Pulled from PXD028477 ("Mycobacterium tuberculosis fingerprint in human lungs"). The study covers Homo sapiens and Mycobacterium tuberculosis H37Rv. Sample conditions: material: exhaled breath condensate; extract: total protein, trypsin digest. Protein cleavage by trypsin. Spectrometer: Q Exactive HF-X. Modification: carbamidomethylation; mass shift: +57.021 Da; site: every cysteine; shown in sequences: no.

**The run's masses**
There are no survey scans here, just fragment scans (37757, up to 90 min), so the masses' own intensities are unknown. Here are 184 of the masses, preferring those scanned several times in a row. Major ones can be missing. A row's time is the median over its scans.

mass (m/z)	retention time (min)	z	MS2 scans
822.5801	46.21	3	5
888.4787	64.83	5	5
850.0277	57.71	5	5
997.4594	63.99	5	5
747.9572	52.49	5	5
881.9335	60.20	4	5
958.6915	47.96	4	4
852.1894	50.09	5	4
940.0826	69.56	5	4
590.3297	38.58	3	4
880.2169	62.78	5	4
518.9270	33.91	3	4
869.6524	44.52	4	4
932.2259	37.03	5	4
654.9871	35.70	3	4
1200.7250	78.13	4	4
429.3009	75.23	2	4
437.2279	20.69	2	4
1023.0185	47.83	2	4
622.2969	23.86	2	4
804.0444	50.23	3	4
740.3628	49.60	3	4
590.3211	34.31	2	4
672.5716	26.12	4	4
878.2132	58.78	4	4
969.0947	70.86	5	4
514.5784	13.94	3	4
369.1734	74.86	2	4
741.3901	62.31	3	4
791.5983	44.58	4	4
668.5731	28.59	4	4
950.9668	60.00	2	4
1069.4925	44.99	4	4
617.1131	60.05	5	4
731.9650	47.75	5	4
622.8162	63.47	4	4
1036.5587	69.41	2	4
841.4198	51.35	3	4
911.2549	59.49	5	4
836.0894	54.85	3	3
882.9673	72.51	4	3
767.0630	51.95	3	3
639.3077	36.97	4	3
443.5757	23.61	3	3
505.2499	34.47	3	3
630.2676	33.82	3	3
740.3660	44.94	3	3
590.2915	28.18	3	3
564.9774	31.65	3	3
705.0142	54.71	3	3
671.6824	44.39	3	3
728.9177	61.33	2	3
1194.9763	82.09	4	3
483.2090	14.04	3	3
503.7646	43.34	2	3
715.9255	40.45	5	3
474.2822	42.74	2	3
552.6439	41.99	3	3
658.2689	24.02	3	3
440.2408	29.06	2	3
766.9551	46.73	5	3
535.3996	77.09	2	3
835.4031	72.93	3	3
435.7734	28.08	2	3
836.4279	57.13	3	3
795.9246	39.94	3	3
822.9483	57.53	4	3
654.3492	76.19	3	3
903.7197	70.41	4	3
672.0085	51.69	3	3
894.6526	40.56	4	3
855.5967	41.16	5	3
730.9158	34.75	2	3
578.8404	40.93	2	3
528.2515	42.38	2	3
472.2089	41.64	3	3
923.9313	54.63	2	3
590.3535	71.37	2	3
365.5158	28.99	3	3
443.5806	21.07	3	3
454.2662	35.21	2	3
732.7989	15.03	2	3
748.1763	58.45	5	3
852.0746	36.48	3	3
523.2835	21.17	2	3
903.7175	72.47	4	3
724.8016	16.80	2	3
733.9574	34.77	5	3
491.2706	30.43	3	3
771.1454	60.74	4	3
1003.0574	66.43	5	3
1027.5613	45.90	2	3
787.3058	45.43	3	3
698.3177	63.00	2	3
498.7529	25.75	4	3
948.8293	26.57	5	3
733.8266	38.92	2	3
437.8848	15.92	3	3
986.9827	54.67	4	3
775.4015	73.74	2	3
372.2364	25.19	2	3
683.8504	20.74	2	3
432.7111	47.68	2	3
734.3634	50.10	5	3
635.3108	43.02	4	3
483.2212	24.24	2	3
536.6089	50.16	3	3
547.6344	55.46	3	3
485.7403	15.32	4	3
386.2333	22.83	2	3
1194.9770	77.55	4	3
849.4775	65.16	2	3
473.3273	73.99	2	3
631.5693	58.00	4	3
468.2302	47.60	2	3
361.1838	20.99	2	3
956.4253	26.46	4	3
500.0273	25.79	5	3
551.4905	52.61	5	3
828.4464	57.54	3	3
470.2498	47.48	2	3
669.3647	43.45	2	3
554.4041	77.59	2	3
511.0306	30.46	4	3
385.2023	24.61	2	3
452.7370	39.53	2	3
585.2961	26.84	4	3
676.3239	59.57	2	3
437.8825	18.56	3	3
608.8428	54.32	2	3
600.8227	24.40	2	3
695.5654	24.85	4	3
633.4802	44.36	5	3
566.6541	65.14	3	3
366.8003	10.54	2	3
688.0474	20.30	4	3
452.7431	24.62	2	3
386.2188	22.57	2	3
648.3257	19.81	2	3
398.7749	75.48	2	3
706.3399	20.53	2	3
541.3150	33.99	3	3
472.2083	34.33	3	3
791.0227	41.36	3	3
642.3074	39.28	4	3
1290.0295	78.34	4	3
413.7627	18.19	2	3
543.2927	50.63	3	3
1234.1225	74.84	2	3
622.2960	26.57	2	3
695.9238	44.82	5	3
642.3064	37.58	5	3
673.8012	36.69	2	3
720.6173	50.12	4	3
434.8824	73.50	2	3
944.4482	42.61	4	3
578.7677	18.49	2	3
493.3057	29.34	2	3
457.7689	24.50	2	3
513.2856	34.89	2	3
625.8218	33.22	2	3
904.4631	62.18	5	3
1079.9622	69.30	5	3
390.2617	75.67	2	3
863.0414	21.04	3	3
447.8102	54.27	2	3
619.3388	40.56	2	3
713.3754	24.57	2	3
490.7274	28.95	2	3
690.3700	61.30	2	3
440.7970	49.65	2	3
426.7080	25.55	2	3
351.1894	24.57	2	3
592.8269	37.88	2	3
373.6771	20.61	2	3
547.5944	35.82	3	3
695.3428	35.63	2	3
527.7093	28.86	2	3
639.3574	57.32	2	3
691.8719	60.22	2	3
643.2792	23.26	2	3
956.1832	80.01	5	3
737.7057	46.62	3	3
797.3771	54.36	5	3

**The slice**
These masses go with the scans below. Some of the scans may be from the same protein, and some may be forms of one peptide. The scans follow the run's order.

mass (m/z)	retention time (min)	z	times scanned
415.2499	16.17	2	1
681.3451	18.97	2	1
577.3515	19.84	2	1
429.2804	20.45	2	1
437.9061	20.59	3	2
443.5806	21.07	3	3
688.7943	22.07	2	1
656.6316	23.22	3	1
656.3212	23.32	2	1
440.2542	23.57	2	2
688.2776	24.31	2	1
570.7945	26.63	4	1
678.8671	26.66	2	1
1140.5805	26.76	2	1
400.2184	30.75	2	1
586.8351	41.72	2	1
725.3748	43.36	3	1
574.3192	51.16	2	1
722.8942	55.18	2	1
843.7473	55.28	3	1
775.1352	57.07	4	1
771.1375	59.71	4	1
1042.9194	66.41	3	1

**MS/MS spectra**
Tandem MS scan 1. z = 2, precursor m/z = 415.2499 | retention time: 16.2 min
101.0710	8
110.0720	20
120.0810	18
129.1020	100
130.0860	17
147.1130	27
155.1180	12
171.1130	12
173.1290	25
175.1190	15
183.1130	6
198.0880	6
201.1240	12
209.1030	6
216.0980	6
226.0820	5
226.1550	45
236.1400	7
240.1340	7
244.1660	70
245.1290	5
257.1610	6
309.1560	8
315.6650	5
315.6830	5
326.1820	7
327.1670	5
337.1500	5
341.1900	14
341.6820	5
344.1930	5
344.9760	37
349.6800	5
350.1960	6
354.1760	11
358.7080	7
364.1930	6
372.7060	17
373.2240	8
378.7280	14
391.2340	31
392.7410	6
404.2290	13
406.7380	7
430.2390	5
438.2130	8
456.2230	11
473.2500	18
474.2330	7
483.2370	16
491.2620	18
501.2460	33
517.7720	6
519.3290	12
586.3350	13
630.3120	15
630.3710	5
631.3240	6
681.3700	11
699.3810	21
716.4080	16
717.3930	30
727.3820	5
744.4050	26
Match: LS[-18.0106]QKFPK
Estimated confidence: probable
Alternative assignments: none in contention
What each peak is: 147.11 -> y1 | 244.17 -> y2 | 391.23 -> y3 | 519.33 -> y4 | 716.41 -> y6 | 358.71 -> y6^2 | 183.11 -> b2 | 586.34 -> b5 | 129.10 -> y1-H2O | 130.09 -> y1-NH3 | 226.16 -> y2-H2O | 373.22 -> y3-H2O | 315.68 -> y5-NH3^2 | 699.38 -> y6-NH3 | 350.20 -> y6-NH3^2 | 155.12 -> a2 | 406.74 -> precursor-NH3^2 | 326.18 -> int. S[-18.0106]QK | 404.23 -> int. QKF | 473.25 -> int. S[-18.0106]QKF | 101.07 -> immonium Q | 120.08 -> immonium F

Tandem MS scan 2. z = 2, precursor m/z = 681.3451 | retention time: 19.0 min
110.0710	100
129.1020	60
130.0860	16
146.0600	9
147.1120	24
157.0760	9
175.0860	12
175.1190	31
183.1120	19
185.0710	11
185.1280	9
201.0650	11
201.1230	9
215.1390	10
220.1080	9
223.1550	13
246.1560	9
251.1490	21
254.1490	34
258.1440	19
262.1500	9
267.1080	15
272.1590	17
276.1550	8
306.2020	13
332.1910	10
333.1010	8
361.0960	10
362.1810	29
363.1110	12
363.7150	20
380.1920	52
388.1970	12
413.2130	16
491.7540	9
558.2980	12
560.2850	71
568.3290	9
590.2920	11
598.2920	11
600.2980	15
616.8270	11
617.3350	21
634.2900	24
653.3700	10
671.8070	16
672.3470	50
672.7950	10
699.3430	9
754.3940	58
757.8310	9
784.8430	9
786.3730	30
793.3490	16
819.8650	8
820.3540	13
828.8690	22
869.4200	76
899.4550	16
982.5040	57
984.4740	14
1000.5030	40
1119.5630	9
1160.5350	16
Match: ELHLDHNQISR
Estimated confidence: probable
Alternative assignments: none in contention
What each peak is: 175.12 -> y1 | 262.15 -> y2 | 617.34 -> y5 | 754.39 -> y6 | 869.42 -> y7 | 982.50 -> y8 | 491.75 -> y8^2 | 1119.56 -> y9 | 560.29 -> y9^2 | 616.83 -> y10^2 | 380.19 -> b3 | 362.18 -> b3-H2O | 590.29 -> b5-H2O | 215.14 -> a2 | 672.35 -> precursor-H2O^2 | 183.11 -> int. IS-H2O | 201.12 -> int. IS | 223.16 -> int. LH-CO | 251.15 -> int. LH | 110.07 -> immonium H

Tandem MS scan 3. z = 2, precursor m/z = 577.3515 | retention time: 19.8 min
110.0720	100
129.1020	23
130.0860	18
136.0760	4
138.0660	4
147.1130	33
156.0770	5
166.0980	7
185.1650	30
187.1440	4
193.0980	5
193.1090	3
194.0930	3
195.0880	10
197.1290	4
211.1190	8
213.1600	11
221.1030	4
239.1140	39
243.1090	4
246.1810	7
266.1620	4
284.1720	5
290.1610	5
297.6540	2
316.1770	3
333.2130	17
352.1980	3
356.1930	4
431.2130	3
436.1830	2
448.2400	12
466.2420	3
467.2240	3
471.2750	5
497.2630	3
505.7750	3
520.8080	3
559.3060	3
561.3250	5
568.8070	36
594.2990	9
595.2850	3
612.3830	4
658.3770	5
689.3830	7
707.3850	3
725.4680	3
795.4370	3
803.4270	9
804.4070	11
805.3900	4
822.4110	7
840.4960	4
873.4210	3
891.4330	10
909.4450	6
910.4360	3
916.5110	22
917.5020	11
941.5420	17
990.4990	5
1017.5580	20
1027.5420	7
Match: LVTDLTKVHK
Estimated confidence: confident
Alternative assignments: none in contention
What each peak is: 147.11 -> y1 | 284.17 -> y2 | 612.38 -> y5 | 725.47 -> y6 | 840.50 -> y7 | 941.54 -> y8 | 471.28 -> y8^2 | 520.81 -> y9^2 | 213.16 -> b2 | 129.10 -> y1-H2O | 130.09 -> y1-NH3 | 266.16 -> y2-H2O | 185.17 -> a2 | 431.21 -> int. TDLT | 110.07 -> immonium H
Probably co-isolated: HTLNQIDSVK (2+), giving 239.11 -> b2 | 246.18 -> y2 | 333.21 -> y3 | 352.20 -> b3 | 448.24 -> y4 | 466.24 -> b4 | 561.33 -> y5 | 594.30 -> b5 | 689.38 -> y6 | 707.39 -> b6 | 803.43 -> y7 | 822.41 -> b7 | 909.45 -> b8 | 916.51 -> y8 | 1017.56 -> y9

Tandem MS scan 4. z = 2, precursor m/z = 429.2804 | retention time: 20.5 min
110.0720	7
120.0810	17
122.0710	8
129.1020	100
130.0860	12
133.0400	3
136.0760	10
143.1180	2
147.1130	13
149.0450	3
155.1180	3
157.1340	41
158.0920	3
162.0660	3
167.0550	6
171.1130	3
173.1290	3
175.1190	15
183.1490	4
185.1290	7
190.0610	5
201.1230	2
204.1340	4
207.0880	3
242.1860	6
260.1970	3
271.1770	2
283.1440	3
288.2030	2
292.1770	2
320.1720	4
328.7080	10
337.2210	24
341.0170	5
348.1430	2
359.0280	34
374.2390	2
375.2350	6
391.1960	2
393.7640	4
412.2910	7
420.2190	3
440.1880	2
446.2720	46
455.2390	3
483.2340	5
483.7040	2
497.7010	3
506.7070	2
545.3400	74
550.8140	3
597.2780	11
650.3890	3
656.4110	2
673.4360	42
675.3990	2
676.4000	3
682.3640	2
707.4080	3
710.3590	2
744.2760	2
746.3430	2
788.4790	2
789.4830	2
Match: AIKVASIR
Estimated confidence: possible
Alternative assignments: ALKEKIR (unlikely)
What each peak is under the best match: 175.12 -> y1 | 288.20 -> y2 | 375.24 -> y3 | 446.27 -> y4 | 545.34 -> y5 | 673.44 -> y6 | 337.22 -> y6^2 | 393.76 -> y7^2 | 185.13 -> b2 | 412.29 -> b4 | 158.09 -> y1-NH3 | 271.18 -> y2-NH3 | 656.41 -> y6-NH3 | 328.71 -> y6-NH3^2 | 157.13 -> a2 | 143.12 -> int. VA-CO | 171.11 -> int. VA | 173.13 -> int. SI-CO | 201.12 -> int. SI | 242.19 -> int. IK

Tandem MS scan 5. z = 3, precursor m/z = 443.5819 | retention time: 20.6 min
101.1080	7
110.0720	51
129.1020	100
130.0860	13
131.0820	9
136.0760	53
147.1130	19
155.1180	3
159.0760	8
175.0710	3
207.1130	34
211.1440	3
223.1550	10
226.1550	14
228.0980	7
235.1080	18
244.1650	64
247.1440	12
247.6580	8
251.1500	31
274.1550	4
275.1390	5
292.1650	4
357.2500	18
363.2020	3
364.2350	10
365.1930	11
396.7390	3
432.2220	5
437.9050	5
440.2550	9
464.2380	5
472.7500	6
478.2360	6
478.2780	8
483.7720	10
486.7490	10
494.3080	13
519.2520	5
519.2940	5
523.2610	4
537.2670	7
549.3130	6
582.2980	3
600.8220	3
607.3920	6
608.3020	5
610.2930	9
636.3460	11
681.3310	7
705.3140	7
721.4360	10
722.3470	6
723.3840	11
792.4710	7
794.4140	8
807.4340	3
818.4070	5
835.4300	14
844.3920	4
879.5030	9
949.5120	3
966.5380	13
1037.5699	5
Match: KYASSANLHLPK
Estimated confidence: confident
Alternative assignments: none in contention
What each peak is: 147.11 -> y1 | 244.17 -> y2 | 357.25 -> y3 | 494.31 -> y4 | 247.66 -> y4^2 | 607.39 -> y5 | 721.44 -> y6 | 792.47 -> y7 | 396.74 -> y7^2 | 879.50 -> y8 | 440.26 -> y8^2 | 966.54 -> y9 | 483.77 -> y9^2 | 1037.57 -> y10 | 519.29 -> y10^2 | 600.82 -> y11^2 | 292.17 -> b2 | 363.20 -> b3 | 537.27 -> b5 | 608.30 -> b6 | 722.35 -> b7 | 835.43 -> b8 | 486.75 -> b9^2 | 129.10 -> y1-H2O | 130.09 -> y1-NH3 | 226.16 -> y2-H2O | 949.51 -> y9-NH3 | 274.16 -> b2-H2O | 275.14 -> b2-NH3 | 432.22 -> b4-H2O | 519.25 -> b5-H2O | 705.31 -> b7-NH3 | 818.41 -> b8-NH3 | 478.24 -> b9-NH3^2 | 101.11 -> a1 | 807.43 -> a8 | 437.91 -> precursor-NH3^3 | 131.08 -> int. AS-CO | 159.08 -> int. AS | 175.07 -> int. SS | 207.11 -> int. YA-CO | 211.14 -> int. LP | 223.16 -> int. LH-CO | 235.11 -> int. YA | 251.15 -> int. LH | 364.24 -> int. LHL | 365.19 -> int. NLH | 478.28 -> int. NLHL | 110.07 -> immonium H | 136.08 -> immonium Y

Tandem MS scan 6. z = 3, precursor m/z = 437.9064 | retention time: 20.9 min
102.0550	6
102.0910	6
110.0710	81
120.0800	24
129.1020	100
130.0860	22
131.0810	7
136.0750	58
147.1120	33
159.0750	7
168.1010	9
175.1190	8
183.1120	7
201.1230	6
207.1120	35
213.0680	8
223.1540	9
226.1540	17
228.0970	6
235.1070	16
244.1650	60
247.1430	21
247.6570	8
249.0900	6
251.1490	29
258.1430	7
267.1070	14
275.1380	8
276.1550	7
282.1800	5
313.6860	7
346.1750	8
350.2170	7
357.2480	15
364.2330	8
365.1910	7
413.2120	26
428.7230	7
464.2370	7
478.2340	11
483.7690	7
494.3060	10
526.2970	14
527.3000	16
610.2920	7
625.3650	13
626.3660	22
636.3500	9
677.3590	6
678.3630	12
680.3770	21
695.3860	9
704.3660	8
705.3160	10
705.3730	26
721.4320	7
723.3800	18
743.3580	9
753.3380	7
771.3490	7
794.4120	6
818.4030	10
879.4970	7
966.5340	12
Match: no reliable match

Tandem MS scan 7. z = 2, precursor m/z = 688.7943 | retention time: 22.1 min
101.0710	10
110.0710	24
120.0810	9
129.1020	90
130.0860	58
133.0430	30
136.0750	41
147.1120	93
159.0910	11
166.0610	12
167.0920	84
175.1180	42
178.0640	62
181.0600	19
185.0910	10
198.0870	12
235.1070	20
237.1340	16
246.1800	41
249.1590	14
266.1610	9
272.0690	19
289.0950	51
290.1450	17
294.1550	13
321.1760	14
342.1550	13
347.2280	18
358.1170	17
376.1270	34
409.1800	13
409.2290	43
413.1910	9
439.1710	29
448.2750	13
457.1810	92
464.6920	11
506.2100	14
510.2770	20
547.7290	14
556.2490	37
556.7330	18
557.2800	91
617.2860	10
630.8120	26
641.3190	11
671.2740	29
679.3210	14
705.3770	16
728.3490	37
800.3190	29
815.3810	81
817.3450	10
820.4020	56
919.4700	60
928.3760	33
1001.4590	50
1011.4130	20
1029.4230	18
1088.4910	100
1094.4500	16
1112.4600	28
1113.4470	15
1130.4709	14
Match: CQSWSSMTPHR
Estimated confidence: confident
Alternative assignments: none in contention
What each peak is: 175.12 -> y1 | 409.23 -> y3 | 510.28 -> y4 | 641.32 -> y5 | 728.35 -> y6 | 815.38 -> y7 | 1001.46 -> y8 | 1088.49 -> y9 | 289.10 -> b2 | 376.13 -> b3 | 272.07 -> b2-NH3 | 358.12 -> b3-H2O | 133.04 -> a1 | 101.07 -> immonium Q | 110.07 -> immonium H | 159.09 -> immonium W

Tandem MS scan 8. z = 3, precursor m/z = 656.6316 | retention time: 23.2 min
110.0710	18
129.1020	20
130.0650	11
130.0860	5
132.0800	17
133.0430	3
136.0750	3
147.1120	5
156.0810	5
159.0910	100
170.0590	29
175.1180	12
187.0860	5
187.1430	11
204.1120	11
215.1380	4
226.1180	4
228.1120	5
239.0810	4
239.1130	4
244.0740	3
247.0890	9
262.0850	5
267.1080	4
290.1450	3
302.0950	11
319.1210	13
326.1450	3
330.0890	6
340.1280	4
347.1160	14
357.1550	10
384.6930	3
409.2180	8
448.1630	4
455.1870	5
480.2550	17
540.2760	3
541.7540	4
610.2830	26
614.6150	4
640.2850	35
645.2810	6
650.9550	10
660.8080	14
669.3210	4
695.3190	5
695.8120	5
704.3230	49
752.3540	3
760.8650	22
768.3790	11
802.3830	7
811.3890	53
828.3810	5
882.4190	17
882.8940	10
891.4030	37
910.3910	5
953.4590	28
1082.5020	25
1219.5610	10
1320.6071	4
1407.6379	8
Match: WCTISTHEANKCASFR
Estimated confidence: confident
Alternative assignments: none in contention
What each peak is: 175.12 -> y1 | 409.22 -> y3 | 480.26 -> y4 | 640.29 -> y5 | 768.38 -> y6 | 384.69 -> y6^2 | 882.42 -> y7 | 953.46 -> y8 | 1082.50 -> y9 | 541.75 -> y9^2 | 1219.56 -> y10 | 610.28 -> y10^2 | 1320.61 -> y11 | 660.81 -> y11^2 | 1407.64 -> y12 | 704.32 -> y12^2 | 760.87 -> y13^2 | 811.39 -> y14^2 | 891.40 -> y15^2 | 347.12 -> b2 | 448.16 -> b3 | 695.32 -> y12-H2O^2 | 695.81 -> y12-NH3^2 | 752.35 -> y13-NH3^2 | 802.38 -> y14-H2O^2 | 882.89 -> y15-NH3^2 | 319.12 -> a2 | 650.96 -> precursor-NH3^3 | 187.14 -> int. TI-CO | 215.14 -> int. TI | 239.11 -> int. TH | 244.07 -> int. CT-H2O | 262.09 -> int. CT | 267.11 -> int. HE | 326.15 -> int. STH | 455.19 -> int. STHE | 110.07 -> immonium H | 133.04 -> immonium C(cam) | 159.09 -> immonium W

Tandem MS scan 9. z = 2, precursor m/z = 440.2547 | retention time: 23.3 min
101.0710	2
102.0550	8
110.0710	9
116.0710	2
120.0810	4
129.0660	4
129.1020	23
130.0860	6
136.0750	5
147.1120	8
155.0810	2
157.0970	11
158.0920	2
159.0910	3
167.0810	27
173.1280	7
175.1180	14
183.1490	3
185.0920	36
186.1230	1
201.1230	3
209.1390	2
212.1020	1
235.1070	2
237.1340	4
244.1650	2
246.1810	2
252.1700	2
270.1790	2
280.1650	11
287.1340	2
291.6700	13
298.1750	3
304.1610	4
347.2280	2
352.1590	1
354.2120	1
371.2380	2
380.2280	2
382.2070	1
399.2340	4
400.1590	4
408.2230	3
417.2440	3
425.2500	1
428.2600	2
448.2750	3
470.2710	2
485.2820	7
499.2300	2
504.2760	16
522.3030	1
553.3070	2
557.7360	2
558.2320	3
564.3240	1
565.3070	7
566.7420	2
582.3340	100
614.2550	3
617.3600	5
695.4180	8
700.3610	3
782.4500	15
Match: PSIPGGPVR
Estimated confidence: confident
Alternative assignments: none in contention
What each peak is: 175.12 -> y1 | 371.24 -> y3 | 428.26 -> y4 | 485.28 -> y5 | 582.33 -> y6 | 291.67 -> y6^2 | 695.42 -> y7 | 782.45 -> y8 | 185.09 -> b2 | 298.18 -> b3 | 158.09 -> y1-NH3 | 354.21 -> y3-NH3 | 565.31 -> y6-NH3 | 167.08 -> b2-H2O | 280.17 -> b3-H2O | 157.10 -> a2 | 270.18 -> a3 | 155.08 -> int. PG | 173.13 -> int. SI-CO | 201.12 -> int. SI | 212.10 -> int. PGG | 408.22 -> int. PGGPV

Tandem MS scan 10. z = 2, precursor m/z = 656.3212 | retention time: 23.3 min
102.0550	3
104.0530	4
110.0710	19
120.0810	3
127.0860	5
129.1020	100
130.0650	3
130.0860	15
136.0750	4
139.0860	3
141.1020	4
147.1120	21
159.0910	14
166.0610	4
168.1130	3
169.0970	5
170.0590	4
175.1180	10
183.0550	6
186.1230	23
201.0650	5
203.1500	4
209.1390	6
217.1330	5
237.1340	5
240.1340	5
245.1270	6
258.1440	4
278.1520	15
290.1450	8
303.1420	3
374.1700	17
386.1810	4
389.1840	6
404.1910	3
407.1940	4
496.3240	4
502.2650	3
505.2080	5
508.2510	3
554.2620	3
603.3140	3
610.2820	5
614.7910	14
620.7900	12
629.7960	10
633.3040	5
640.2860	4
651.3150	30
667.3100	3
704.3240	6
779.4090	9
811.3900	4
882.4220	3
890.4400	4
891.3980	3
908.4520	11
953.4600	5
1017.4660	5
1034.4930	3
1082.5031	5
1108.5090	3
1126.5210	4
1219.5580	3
Match: GKW[+31.9898]EKPFEMK
Estimated confidence: probable
Alternative assignments: none in contention
What each peak is: 147.11 -> y1 | 278.15 -> y2 | 407.19 -> y3 | 554.26 -> y4 | 651.32 -> y5 | 779.41 -> y6 | 908.45 -> y7 | 1126.52 -> y8 | 186.12 -> b2 | 404.19 -> b3 | 1034.49 -> b8 | 129.10 -> y1-H2O | 130.09 -> y1-NH3 | 389.18 -> y3-H2O | 633.30 -> y5-H2O | 890.44 -> y7-H2O | 1108.51 -> y8-H2O | 168.11 -> b2-H2O | 169.10 -> b2-NH3 | 386.18 -> b3-H2O | 1017.47 -> b8-NH3 | 374.17 -> int. PFE | 502.27 -> int. EKPF | 505.21 -> int. PFEM | 102.06 -> immonium E | 104.05 -> immonium M | 120.08 -> immonium F | 159.09 -> immonium W

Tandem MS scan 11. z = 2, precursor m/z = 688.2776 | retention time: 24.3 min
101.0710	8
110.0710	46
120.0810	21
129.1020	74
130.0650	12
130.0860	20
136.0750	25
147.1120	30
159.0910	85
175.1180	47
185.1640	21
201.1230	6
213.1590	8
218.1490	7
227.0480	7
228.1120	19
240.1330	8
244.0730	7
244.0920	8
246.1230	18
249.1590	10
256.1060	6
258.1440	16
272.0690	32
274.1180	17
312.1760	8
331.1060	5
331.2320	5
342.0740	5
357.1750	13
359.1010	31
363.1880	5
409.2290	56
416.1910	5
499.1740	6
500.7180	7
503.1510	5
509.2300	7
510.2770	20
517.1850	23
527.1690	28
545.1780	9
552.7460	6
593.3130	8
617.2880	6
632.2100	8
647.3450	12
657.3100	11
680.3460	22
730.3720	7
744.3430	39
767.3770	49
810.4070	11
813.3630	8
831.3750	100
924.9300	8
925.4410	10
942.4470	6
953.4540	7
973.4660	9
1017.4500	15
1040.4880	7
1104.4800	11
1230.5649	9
Compared with scan 7, this peptide measures about 1.03 Da lighter. The peaks in common include scan 7's y1, y3 and y4.
Match: CQ[-17.0265]SWSSM[+15.9949]TPHR
Estimated confidence: probable
Alternative assignments: none in contention
What each peak is: 175.12 -> y1 | 312.18 -> y2 | 409.23 -> y3 | 510.28 -> y4 | 657.31 -> y5 | 744.34 -> y6 | 831.38 -> y7 | 416.19 -> y7^2 | 1017.45 -> y8 | 509.23 -> y8^2 | 1104.48 -> y9 | 552.75 -> y9^2 | 272.07 -> b2 | 359.10 -> b3 | 545.18 -> b4 | 632.21 -> b5 | 593.31 -> y5-CH4SO | 680.35 -> y6-CH4SO | 767.38 -> y7-CH4SO | 813.36 -> y7-H2O | 953.45 -> y8-CH4SO | 500.72 -> y8-NH3^2 | 1040.49 -> y9-CH4SO | 342.07 -> b3-NH3 | 527.17 -> b4-H2O | 244.07 -> a2 | 331.11 -> a3 | 517.19 -> a4 | 246.12 -> int. SW-CO | 256.11 -> int. SW-H2O | 274.12 -> int. SW | 110.07 -> immonium H | 159.09 -> immonium W

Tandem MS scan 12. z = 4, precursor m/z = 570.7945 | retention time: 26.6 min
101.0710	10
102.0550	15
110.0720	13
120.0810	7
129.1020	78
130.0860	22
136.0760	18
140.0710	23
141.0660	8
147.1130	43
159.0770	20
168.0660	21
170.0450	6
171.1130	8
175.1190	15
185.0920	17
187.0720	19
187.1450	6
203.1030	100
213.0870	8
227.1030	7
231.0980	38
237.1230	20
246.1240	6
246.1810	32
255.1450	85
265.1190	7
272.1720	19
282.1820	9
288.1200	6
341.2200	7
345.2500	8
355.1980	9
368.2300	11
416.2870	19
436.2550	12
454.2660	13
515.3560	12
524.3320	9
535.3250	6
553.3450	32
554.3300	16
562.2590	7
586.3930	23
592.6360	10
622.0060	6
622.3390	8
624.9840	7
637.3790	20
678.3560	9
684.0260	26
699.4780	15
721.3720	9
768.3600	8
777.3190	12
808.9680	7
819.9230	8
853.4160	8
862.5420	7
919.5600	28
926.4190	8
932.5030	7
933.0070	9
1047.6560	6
Match: TEGESCKNTPEKGYLAVAVVK
Estimated confidence: confident
Alternative assignments: none in contention
What each peak is: 147.11 -> y1 | 246.18 -> y2 | 345.25 -> y3 | 416.29 -> y4 | 515.36 -> y5 | 586.39 -> y6 | 699.48 -> y7 | 862.54 -> y8 | 919.56 -> y9 | 1047.66 -> y10 | 524.33 -> y10^2 | 637.38 -> y12^2 | 808.97 -> y15^2 | 932.50 -> y17^2 | 622.01 -> y17^3 | 684.03 -> y19^3 | 231.10 -> b2 | 288.12 -> b3 | 129.10 -> y1-H2O | 130.09 -> y1-NH3 | 213.09 -> b2-H2O | 203.10 -> a2 | 159.08 -> int. EG-CO | 171.11 -> int. AV | 187.07 -> int. EG | 227.10 -> int. PE | 341.22 -> int. AVAV | 355.20 -> int. PEK | 102.06 -> immonium E | 136.08 -> immonium Y | 622.34 -> y17^3+i | 933.01 -> y17^2+i

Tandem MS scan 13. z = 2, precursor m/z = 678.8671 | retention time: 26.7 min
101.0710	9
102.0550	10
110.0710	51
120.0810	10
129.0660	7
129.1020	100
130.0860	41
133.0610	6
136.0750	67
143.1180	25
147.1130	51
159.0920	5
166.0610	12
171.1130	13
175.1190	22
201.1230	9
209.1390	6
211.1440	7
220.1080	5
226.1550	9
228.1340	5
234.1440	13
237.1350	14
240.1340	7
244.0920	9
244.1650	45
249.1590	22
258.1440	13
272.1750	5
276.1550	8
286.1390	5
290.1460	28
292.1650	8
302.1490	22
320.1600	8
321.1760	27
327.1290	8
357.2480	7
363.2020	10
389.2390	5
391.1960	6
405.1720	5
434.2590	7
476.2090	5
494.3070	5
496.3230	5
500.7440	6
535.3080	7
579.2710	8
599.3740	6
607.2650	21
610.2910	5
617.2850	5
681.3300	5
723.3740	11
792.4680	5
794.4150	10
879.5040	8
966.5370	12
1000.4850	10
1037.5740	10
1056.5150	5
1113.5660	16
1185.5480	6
Match: [+27.9949]-KYASSANLHLPK
Estimated confidence: unlikely
Alternative assignments: K[+27.9949]YASSANLHLPK (unlikely)
Same sequence; the site is what is uncertain.
What each peak is under the best match: 147.11 -> y1 | 244.17 -> y2 | 357.25 -> y3 | 494.31 -> y4 | 792.47 -> y7 | 879.50 -> y8 | 966.54 -> y9 | 1037.57 -> y10 | 320.16 -> b2 | 391.20 -> b3 | 1000.49 -> b9 | 500.74 -> b9^2 | 1113.57 -> b10 | 130.09 -> y1-NH3 | 226.16 -> y2-H2O | 302.15 -> b2-H2O | 129.10 -> a1 | 292.17 -> a2 | 363.20 -> a3 | 211.14 -> int. LP | 228.13 -> int. NL | 110.07 -> immonium H | 136.08 -> immonium Y

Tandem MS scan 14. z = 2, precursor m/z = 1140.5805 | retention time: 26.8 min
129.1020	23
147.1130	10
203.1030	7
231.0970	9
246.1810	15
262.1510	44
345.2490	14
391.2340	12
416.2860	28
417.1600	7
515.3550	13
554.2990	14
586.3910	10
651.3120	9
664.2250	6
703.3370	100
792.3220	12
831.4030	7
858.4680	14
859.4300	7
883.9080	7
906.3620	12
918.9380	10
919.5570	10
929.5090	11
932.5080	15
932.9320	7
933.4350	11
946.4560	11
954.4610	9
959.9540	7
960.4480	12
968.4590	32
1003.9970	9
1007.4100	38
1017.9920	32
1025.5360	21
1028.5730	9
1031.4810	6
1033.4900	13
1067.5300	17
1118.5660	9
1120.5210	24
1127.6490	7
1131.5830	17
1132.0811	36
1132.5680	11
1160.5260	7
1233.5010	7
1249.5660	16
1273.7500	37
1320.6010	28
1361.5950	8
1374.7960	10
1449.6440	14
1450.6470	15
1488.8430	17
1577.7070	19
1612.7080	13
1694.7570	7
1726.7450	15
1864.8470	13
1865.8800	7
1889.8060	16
Same neutral mass as scan 12, at another charge and at about the same time. The peaks in common include that scan's y1, y2, y3, y4, y5, y6, y9 and y17^2.
Match: TEGESCKNTPEKGYLAVAVVK
Estimated confidence: confident
Alternative assignments: none in contention
What each peak is: 147.11 -> y1 | 246.18 -> y2 | 345.25 -> y3 | 416.29 -> y4 | 515.36 -> y5 | 586.39 -> y6 | 919.56 -> y9 | 1273.75 -> y12 | 1374.80 -> y13 | 1488.84 -> y14 | 932.51 -> y17^2 | 1025.54 -> y19^2 | 231.10 -> b2 | 417.16 -> b4 | 664.23 -> b6 | 792.32 -> b7 | 906.36 -> b8 | 1007.41 -> b9 | 1233.50 -> b11 | 1361.60 -> b12 | 1694.76 -> b15 | 932.93 -> b17^2 | 968.46 -> b18^2 | 1017.99 -> b19^2 | 1067.53 -> b20^2 | 129.10 -> y1-H2O | 959.95 -> b18-NH3^2 | 203.10 -> a2 | 1131.58 -> precursor-H2O^2 | 933.44 -> b17^2+i | 960.45 -> b18-NH3^2+i | 1132.08 -> precursor-H2O^2+i

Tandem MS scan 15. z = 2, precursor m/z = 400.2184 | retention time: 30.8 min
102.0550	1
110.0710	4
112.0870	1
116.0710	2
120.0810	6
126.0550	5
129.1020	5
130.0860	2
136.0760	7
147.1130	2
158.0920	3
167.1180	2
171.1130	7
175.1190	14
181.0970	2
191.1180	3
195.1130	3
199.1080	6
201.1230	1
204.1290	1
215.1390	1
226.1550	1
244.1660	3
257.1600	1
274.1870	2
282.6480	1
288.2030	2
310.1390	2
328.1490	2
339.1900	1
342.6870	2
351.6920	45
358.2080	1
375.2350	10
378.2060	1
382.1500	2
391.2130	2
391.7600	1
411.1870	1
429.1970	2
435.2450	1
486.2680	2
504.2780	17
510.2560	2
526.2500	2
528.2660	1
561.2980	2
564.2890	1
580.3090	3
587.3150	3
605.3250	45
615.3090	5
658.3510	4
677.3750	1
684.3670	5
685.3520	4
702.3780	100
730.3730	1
Match: PPTETVR
Estimated confidence: confident
Alternative assignments: none in contention
What each peak is: 175.12 -> y1 | 274.19 -> y2 | 375.24 -> y3 | 504.28 -> y4 | 605.33 -> y5 | 702.38 -> y6 | 351.69 -> y6^2 | 195.11 -> b2 | 526.25 -> b5 | 158.09 -> y1-NH3 | 257.16 -> y2-NH3 | 358.21 -> y3-NH3 | 486.27 -> y4-H2O | 587.32 -> y5-H2O | 684.37 -> y6-H2O | 685.35 -> y6-NH3 | 342.69 -> y6-H2O^2 | 167.12 -> a2 | 391.21 -> precursor-H2O^2 | 171.11 -> int. PT-CO | 181.10 -> int. PT-H2O | 199.11 -> int. PT | 201.12 -> int. TV | 310.14 -> int. PTE-H2O | 328.15 -> int. PTE | 429.20 -> int. PTET | 528.27 -> int. PTETV | 102.06 -> immonium E | 112.09 -> immonium R-NH3

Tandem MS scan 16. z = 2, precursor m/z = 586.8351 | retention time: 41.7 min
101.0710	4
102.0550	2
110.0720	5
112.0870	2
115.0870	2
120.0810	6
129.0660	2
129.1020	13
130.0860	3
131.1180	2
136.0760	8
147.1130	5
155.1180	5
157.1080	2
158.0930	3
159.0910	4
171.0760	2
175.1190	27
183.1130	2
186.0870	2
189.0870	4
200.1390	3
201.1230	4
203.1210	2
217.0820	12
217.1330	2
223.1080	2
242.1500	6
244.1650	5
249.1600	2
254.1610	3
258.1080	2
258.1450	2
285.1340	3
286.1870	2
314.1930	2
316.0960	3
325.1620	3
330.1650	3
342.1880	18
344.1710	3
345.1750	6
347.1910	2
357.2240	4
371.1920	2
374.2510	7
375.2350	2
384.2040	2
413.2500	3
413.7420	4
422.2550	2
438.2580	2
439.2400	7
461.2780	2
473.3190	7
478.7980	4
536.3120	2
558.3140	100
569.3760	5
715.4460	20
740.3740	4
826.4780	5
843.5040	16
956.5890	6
Match: TDLQELVAKR
Estimated confidence: confident
Alternative assignments: none in contention
What each peak is: 175.12 -> y1 | 374.25 -> y3 | 473.32 -> y4 | 715.45 -> y6 | 843.50 -> y7 | 422.26 -> y7^2 | 956.59 -> y8 | 478.80 -> y8^2 | 536.31 -> y9^2 | 217.08 -> b2 | 330.17 -> b3 | 157.11 -> y1-H2O | 158.09 -> y1-NH3 | 286.19 -> y2-NH3 | 357.22 -> y3-NH3 | 569.38 -> y5-NH3 | 826.48 -> y7-NH3 | 413.25 -> y7-H2O^2 | 413.74 -> y7-NH3^2 | 189.09 -> a2 | 371.19 -> int. LQE | 101.07 -> immonium Q | 102.06 -> immonium E | 112.09 -> immonium R-NH3

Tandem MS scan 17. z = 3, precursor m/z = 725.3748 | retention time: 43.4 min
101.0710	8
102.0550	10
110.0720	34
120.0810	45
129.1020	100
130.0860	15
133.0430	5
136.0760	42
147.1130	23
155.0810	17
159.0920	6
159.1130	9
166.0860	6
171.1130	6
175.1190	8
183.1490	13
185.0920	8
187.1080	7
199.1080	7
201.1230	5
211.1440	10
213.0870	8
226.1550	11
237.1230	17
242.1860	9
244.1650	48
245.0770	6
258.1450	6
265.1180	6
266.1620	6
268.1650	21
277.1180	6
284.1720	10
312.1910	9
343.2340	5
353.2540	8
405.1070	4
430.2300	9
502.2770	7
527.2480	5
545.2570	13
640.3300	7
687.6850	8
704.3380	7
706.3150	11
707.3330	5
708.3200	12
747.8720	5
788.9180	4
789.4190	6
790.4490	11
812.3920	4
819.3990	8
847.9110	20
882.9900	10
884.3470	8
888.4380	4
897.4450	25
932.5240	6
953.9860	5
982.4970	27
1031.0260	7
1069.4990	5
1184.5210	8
Match: LPGIVAEGRSDLYVSDAFHK
Estimated confidence: probable
Alternative assignments: none in contention
What each peak is: 147.11 -> y1 | 284.17 -> y2 | 502.28 -> y4 | 704.34 -> y6 | 747.87 -> y13^2 | 812.39 -> y14^2 | 847.91 -> y15^2 | 897.45 -> y16^2 | 953.99 -> y17^2 | 982.50 -> y18^2 | 1031.03 -> y19^2 | 687.69 -> y19^3 | 211.14 -> b2 | 268.17 -> b3 | 129.10 -> y1-H2O | 130.09 -> y1-NH3 | 266.16 -> y2-H2O | 888.44 -> y16-H2O^2 | 183.15 -> a2 | 102.06 -> immonium E | 110.07 -> immonium H | 120.08 -> immonium F | 136.08 -> immonium Y

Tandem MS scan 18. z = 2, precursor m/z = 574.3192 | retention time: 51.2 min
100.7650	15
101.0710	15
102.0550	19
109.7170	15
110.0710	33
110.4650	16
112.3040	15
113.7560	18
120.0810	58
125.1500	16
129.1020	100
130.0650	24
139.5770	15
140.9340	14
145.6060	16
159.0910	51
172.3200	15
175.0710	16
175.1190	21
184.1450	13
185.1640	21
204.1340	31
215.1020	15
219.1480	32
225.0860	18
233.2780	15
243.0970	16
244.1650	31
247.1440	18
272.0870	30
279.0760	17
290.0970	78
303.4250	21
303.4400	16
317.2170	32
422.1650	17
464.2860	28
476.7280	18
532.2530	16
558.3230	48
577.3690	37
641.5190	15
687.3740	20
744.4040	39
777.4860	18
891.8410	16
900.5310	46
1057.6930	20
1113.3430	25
Match: not identified

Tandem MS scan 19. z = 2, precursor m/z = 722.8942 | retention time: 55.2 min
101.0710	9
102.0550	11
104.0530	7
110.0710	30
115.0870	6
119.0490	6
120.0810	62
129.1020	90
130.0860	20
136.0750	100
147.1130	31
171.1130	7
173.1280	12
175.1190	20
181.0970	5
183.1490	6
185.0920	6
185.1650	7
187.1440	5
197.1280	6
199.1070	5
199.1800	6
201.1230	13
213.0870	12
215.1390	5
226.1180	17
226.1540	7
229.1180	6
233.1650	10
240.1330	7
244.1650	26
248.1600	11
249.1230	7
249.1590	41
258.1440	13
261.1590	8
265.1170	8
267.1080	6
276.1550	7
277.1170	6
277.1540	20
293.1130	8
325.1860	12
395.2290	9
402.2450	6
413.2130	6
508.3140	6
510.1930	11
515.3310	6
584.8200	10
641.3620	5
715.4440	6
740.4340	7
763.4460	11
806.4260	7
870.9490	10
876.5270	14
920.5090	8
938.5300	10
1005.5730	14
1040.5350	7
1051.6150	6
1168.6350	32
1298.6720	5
Match: no reliable match

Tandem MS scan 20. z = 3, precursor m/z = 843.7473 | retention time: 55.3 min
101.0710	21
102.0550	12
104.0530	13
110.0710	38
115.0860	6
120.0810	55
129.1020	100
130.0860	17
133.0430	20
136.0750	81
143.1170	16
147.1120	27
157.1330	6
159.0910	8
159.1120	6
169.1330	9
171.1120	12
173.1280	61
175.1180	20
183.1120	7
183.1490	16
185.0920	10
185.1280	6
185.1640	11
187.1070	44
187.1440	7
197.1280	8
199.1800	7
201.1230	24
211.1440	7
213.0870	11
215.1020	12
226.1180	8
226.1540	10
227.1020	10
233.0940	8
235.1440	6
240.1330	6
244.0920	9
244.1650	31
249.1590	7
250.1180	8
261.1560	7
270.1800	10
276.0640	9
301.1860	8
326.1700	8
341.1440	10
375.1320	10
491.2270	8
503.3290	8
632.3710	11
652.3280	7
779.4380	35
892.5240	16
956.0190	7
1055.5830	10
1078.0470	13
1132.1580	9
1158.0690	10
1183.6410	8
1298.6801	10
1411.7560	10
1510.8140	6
Match: DVCDEGNTKVLDQYIFELSRK
Estimated confidence: confident
Alternative assignments: none in contention
What each peak is: 147.11 -> y1 | 503.33 -> y4 | 632.37 -> y5 | 779.44 -> y6 | 892.52 -> y7 | 1055.58 -> y8 | 1183.64 -> y9 | 1298.68 -> y10 | 1411.76 -> y11 | 1510.81 -> y12 | 956.02 -> y16^2 | 1078.05 -> y18^2 | 1158.07 -> y19^2 | 215.10 -> b2 | 375.13 -> b3 | 129.10 -> y1-H2O | 130.09 -> y1-NH3 | 187.11 -> a2 | 101.07 -> immonium Q | 102.06 -> immonium E | 120.08 -> immonium F | 133.04 -> immonium C(cam) | 136.08 -> immonium Y

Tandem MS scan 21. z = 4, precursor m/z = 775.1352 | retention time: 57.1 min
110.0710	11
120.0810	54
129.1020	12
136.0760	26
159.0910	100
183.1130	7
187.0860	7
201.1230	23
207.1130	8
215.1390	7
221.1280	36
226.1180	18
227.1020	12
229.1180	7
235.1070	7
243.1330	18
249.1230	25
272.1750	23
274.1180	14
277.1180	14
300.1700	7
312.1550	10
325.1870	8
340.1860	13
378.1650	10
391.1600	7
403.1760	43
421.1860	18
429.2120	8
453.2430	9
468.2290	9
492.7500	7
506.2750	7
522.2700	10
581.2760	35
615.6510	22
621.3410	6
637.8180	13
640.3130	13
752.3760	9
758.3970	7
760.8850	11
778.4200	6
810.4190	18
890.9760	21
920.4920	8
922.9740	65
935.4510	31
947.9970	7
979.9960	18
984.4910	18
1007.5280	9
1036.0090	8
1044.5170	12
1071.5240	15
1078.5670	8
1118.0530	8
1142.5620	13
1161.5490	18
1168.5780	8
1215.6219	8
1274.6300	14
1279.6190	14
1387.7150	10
Match: FSWIEVTFENPQVQIHASPEHVVM[+15.9949]TR
Estimated confidence: confident
Alternative assignments: none in contention
What each peak is: 522.27 -> y4 | 621.34 -> y5 | 758.40 -> y6 | 984.49 -> y8 | 492.75 -> y8^2 | 1071.52 -> y9 | 1142.56 -> y10 | 1279.62 -> y11 | 640.31 -> y11^2 | 760.89 -> y13^2 | 810.42 -> y14^2 | 922.97 -> y16^2 | 615.65 -> y16^3 | 980.00 -> y17^2 | 1044.52 -> y18^2 | 1118.05 -> y19^2 | 1168.58 -> y20^2 | 235.11 -> b2 | 421.19 -> b3 | 920.49 -> y8-CH4SO | 1007.53 -> y9-CH4SO | 1078.57 -> y10-CH4SO | 1215.62 -> y11-CH4SO | 752.38 -> y13-NH3^2 | 778.42 -> y14-CH4SO^2 | 890.98 -> y16-CH4SO^2 | 948.00 -> y17-CH4SO^2 | 1036.01 -> y18-NH3^2 | 403.18 -> b3-H2O | 207.11 -> a2 | 183.11 -> int. VT-H2O | 201.12 -> int. VT | 215.14 -> int. IE-CO | 221.13 -> int. TF-CO | 226.12 -> int. PQ | 227.10 -> int. PE | 229.12 -> int. EV | 243.13 -> int. IE | 249.12 -> int. TF | 272.18 -> int. WI-CO | 274.12 -> int. SW | 277.12 -> int. FE | 300.17 -> int. WI | 325.19 -> int. PQV | 378.17 -> int. TFE | 391.16 -> int. FEN | 429.21 -> int. WIE | 453.24 -> int. PQVQ | 110.07 -> immonium H | 120.08 -> immonium F | 159.09 -> immonium W

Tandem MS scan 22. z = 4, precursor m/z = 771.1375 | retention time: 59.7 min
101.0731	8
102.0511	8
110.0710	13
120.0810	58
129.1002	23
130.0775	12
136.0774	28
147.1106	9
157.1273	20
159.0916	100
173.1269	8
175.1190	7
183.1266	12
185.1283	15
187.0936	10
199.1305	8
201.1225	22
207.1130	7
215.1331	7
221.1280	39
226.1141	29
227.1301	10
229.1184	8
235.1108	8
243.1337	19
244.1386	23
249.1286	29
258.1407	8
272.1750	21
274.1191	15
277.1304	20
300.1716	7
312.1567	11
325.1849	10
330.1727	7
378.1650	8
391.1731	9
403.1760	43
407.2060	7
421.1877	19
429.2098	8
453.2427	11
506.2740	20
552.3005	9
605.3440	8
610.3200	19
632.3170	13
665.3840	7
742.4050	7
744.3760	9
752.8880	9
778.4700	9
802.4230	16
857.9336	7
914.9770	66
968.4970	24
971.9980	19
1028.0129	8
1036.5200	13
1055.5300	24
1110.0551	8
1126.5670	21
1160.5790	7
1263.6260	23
Compared with scan 21, the neutral mass is about 15.99 Da lighter. Shared peaks include scan 21's b2 and b3. Shifted by that mass: scan 21's y4 to 506.27, y5 to 605.34, y6 to 742.41, y8 to 968.50, y9 to 1055.53.
Match: FSWIEVTFENPQVQIHASPEHVVMTR
Estimated confidence: confident
Alternative assignments: none in contention
What each peak is: 175.12 -> y1 | 407.21 -> y3 | 506.27 -> y4 | 605.34 -> y5 | 742.41 -> y6 | 968.50 -> y8 | 1055.53 -> y9 | 1126.57 -> y10 | 1263.63 -> y11 | 632.32 -> y11^2 | 752.89 -> y13^2 | 802.42 -> y14^2 | 914.98 -> y16^2 | 610.32 -> y16^3 | 972.00 -> y17^2 | 1036.52 -> y18^2 | 1110.06 -> y19^2 | 1160.58 -> y20^2 | 235.11 -> b2 | 421.19 -> b3 | 857.93 -> y15-NH3^2 | 1028.01 -> y18-NH3^2 | 403.18 -> b3-H2O | 744.38 -> b6-H2O | 207.11 -> a2 | 173.13 -> int. VT-CO | 201.12 -> int. VT | 229.12 -> int. EV | 243.13 -> int. IE | 272.18 -> int. WI-CO | 274.12 -> int. SW | 300.17 -> int. WI | 325.18 -> int. PQV | 378.17 -> int. TFE | 429.21 -> int. WIE | 453.24 -> int. PQVQ | 110.07 -> immonium H | 120.08 -> immonium F | 159.09 -> immonium W

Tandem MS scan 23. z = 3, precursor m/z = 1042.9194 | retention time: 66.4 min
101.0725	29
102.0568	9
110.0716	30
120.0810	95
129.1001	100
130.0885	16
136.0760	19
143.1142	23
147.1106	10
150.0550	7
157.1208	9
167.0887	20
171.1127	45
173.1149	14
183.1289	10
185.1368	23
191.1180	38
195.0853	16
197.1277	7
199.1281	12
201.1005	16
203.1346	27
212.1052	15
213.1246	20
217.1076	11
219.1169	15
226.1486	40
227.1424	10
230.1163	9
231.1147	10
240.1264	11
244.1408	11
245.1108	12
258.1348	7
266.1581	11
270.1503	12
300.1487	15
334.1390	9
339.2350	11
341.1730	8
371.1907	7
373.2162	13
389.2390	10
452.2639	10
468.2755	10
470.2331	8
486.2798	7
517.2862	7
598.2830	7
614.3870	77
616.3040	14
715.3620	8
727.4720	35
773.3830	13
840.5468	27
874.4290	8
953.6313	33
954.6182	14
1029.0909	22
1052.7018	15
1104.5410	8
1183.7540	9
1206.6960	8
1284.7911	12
Match: VAESTQVLELPFKGDDITMVLILPKLEK
Estimated confidence: probable
Alternative assignments: none in contention
What each peak is: 147.11 -> y1 | 389.24 -> y3 | 614.39 -> y5 | 727.47 -> y6 | 840.55 -> y7 | 953.63 -> y8 | 1052.70 -> y9 | 1183.75 -> y10 | 1284.79 -> y11 | 1029.09 -> y18^2 | 1206.70 -> y21^2 | 171.11 -> b2 | 616.30 -> b6 | 715.36 -> b7 | 130.09 -> y1-NH3 | 470.23 -> b5-H2O | 598.28 -> b6-H2O | 120.08 -> immonium F

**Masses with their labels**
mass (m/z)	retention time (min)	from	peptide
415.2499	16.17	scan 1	LS[-18.0106]QKFPK
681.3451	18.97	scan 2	ELHLDHNQISR
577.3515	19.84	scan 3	LVTDLTKVHK
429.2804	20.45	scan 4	AIKVASIR (uncertain)
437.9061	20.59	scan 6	not assigned
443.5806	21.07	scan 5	KYASSANLHLPK
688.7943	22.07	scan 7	CQSWSSMTPHR
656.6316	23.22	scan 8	WCTISTHEANKCASFR
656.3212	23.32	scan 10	GKW[+31.9898]EKPFEMK
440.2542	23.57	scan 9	PSIPGGPVR
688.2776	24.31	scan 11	CQ[-17.0265]SWSSM[+15.9949]TPHR
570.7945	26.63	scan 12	TEGESCKNTPEKGYLAVAVVK
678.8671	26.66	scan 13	[+27.9949]-KYASSANLHLPK (only a guess)
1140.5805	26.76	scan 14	TEGESCKNTPEKGYLAVAVVK
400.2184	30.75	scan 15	PPTETVR
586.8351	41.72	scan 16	TDLQELVAKR
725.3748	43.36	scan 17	LPGIVAEGRSDLYVSDAFHK
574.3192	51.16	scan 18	not assigned
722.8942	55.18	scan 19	not assigned
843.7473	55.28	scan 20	DVCDEGNTKVLDQYIFELSRK
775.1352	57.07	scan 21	FSWIEVTFENPQVQIHASPEHVVM[+15.9949]TR
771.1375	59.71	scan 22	FSWIEVTFENPQVQIHASPEHVVMTR
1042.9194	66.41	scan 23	VAESTQVLELPFKGDDITMVLILPKLEK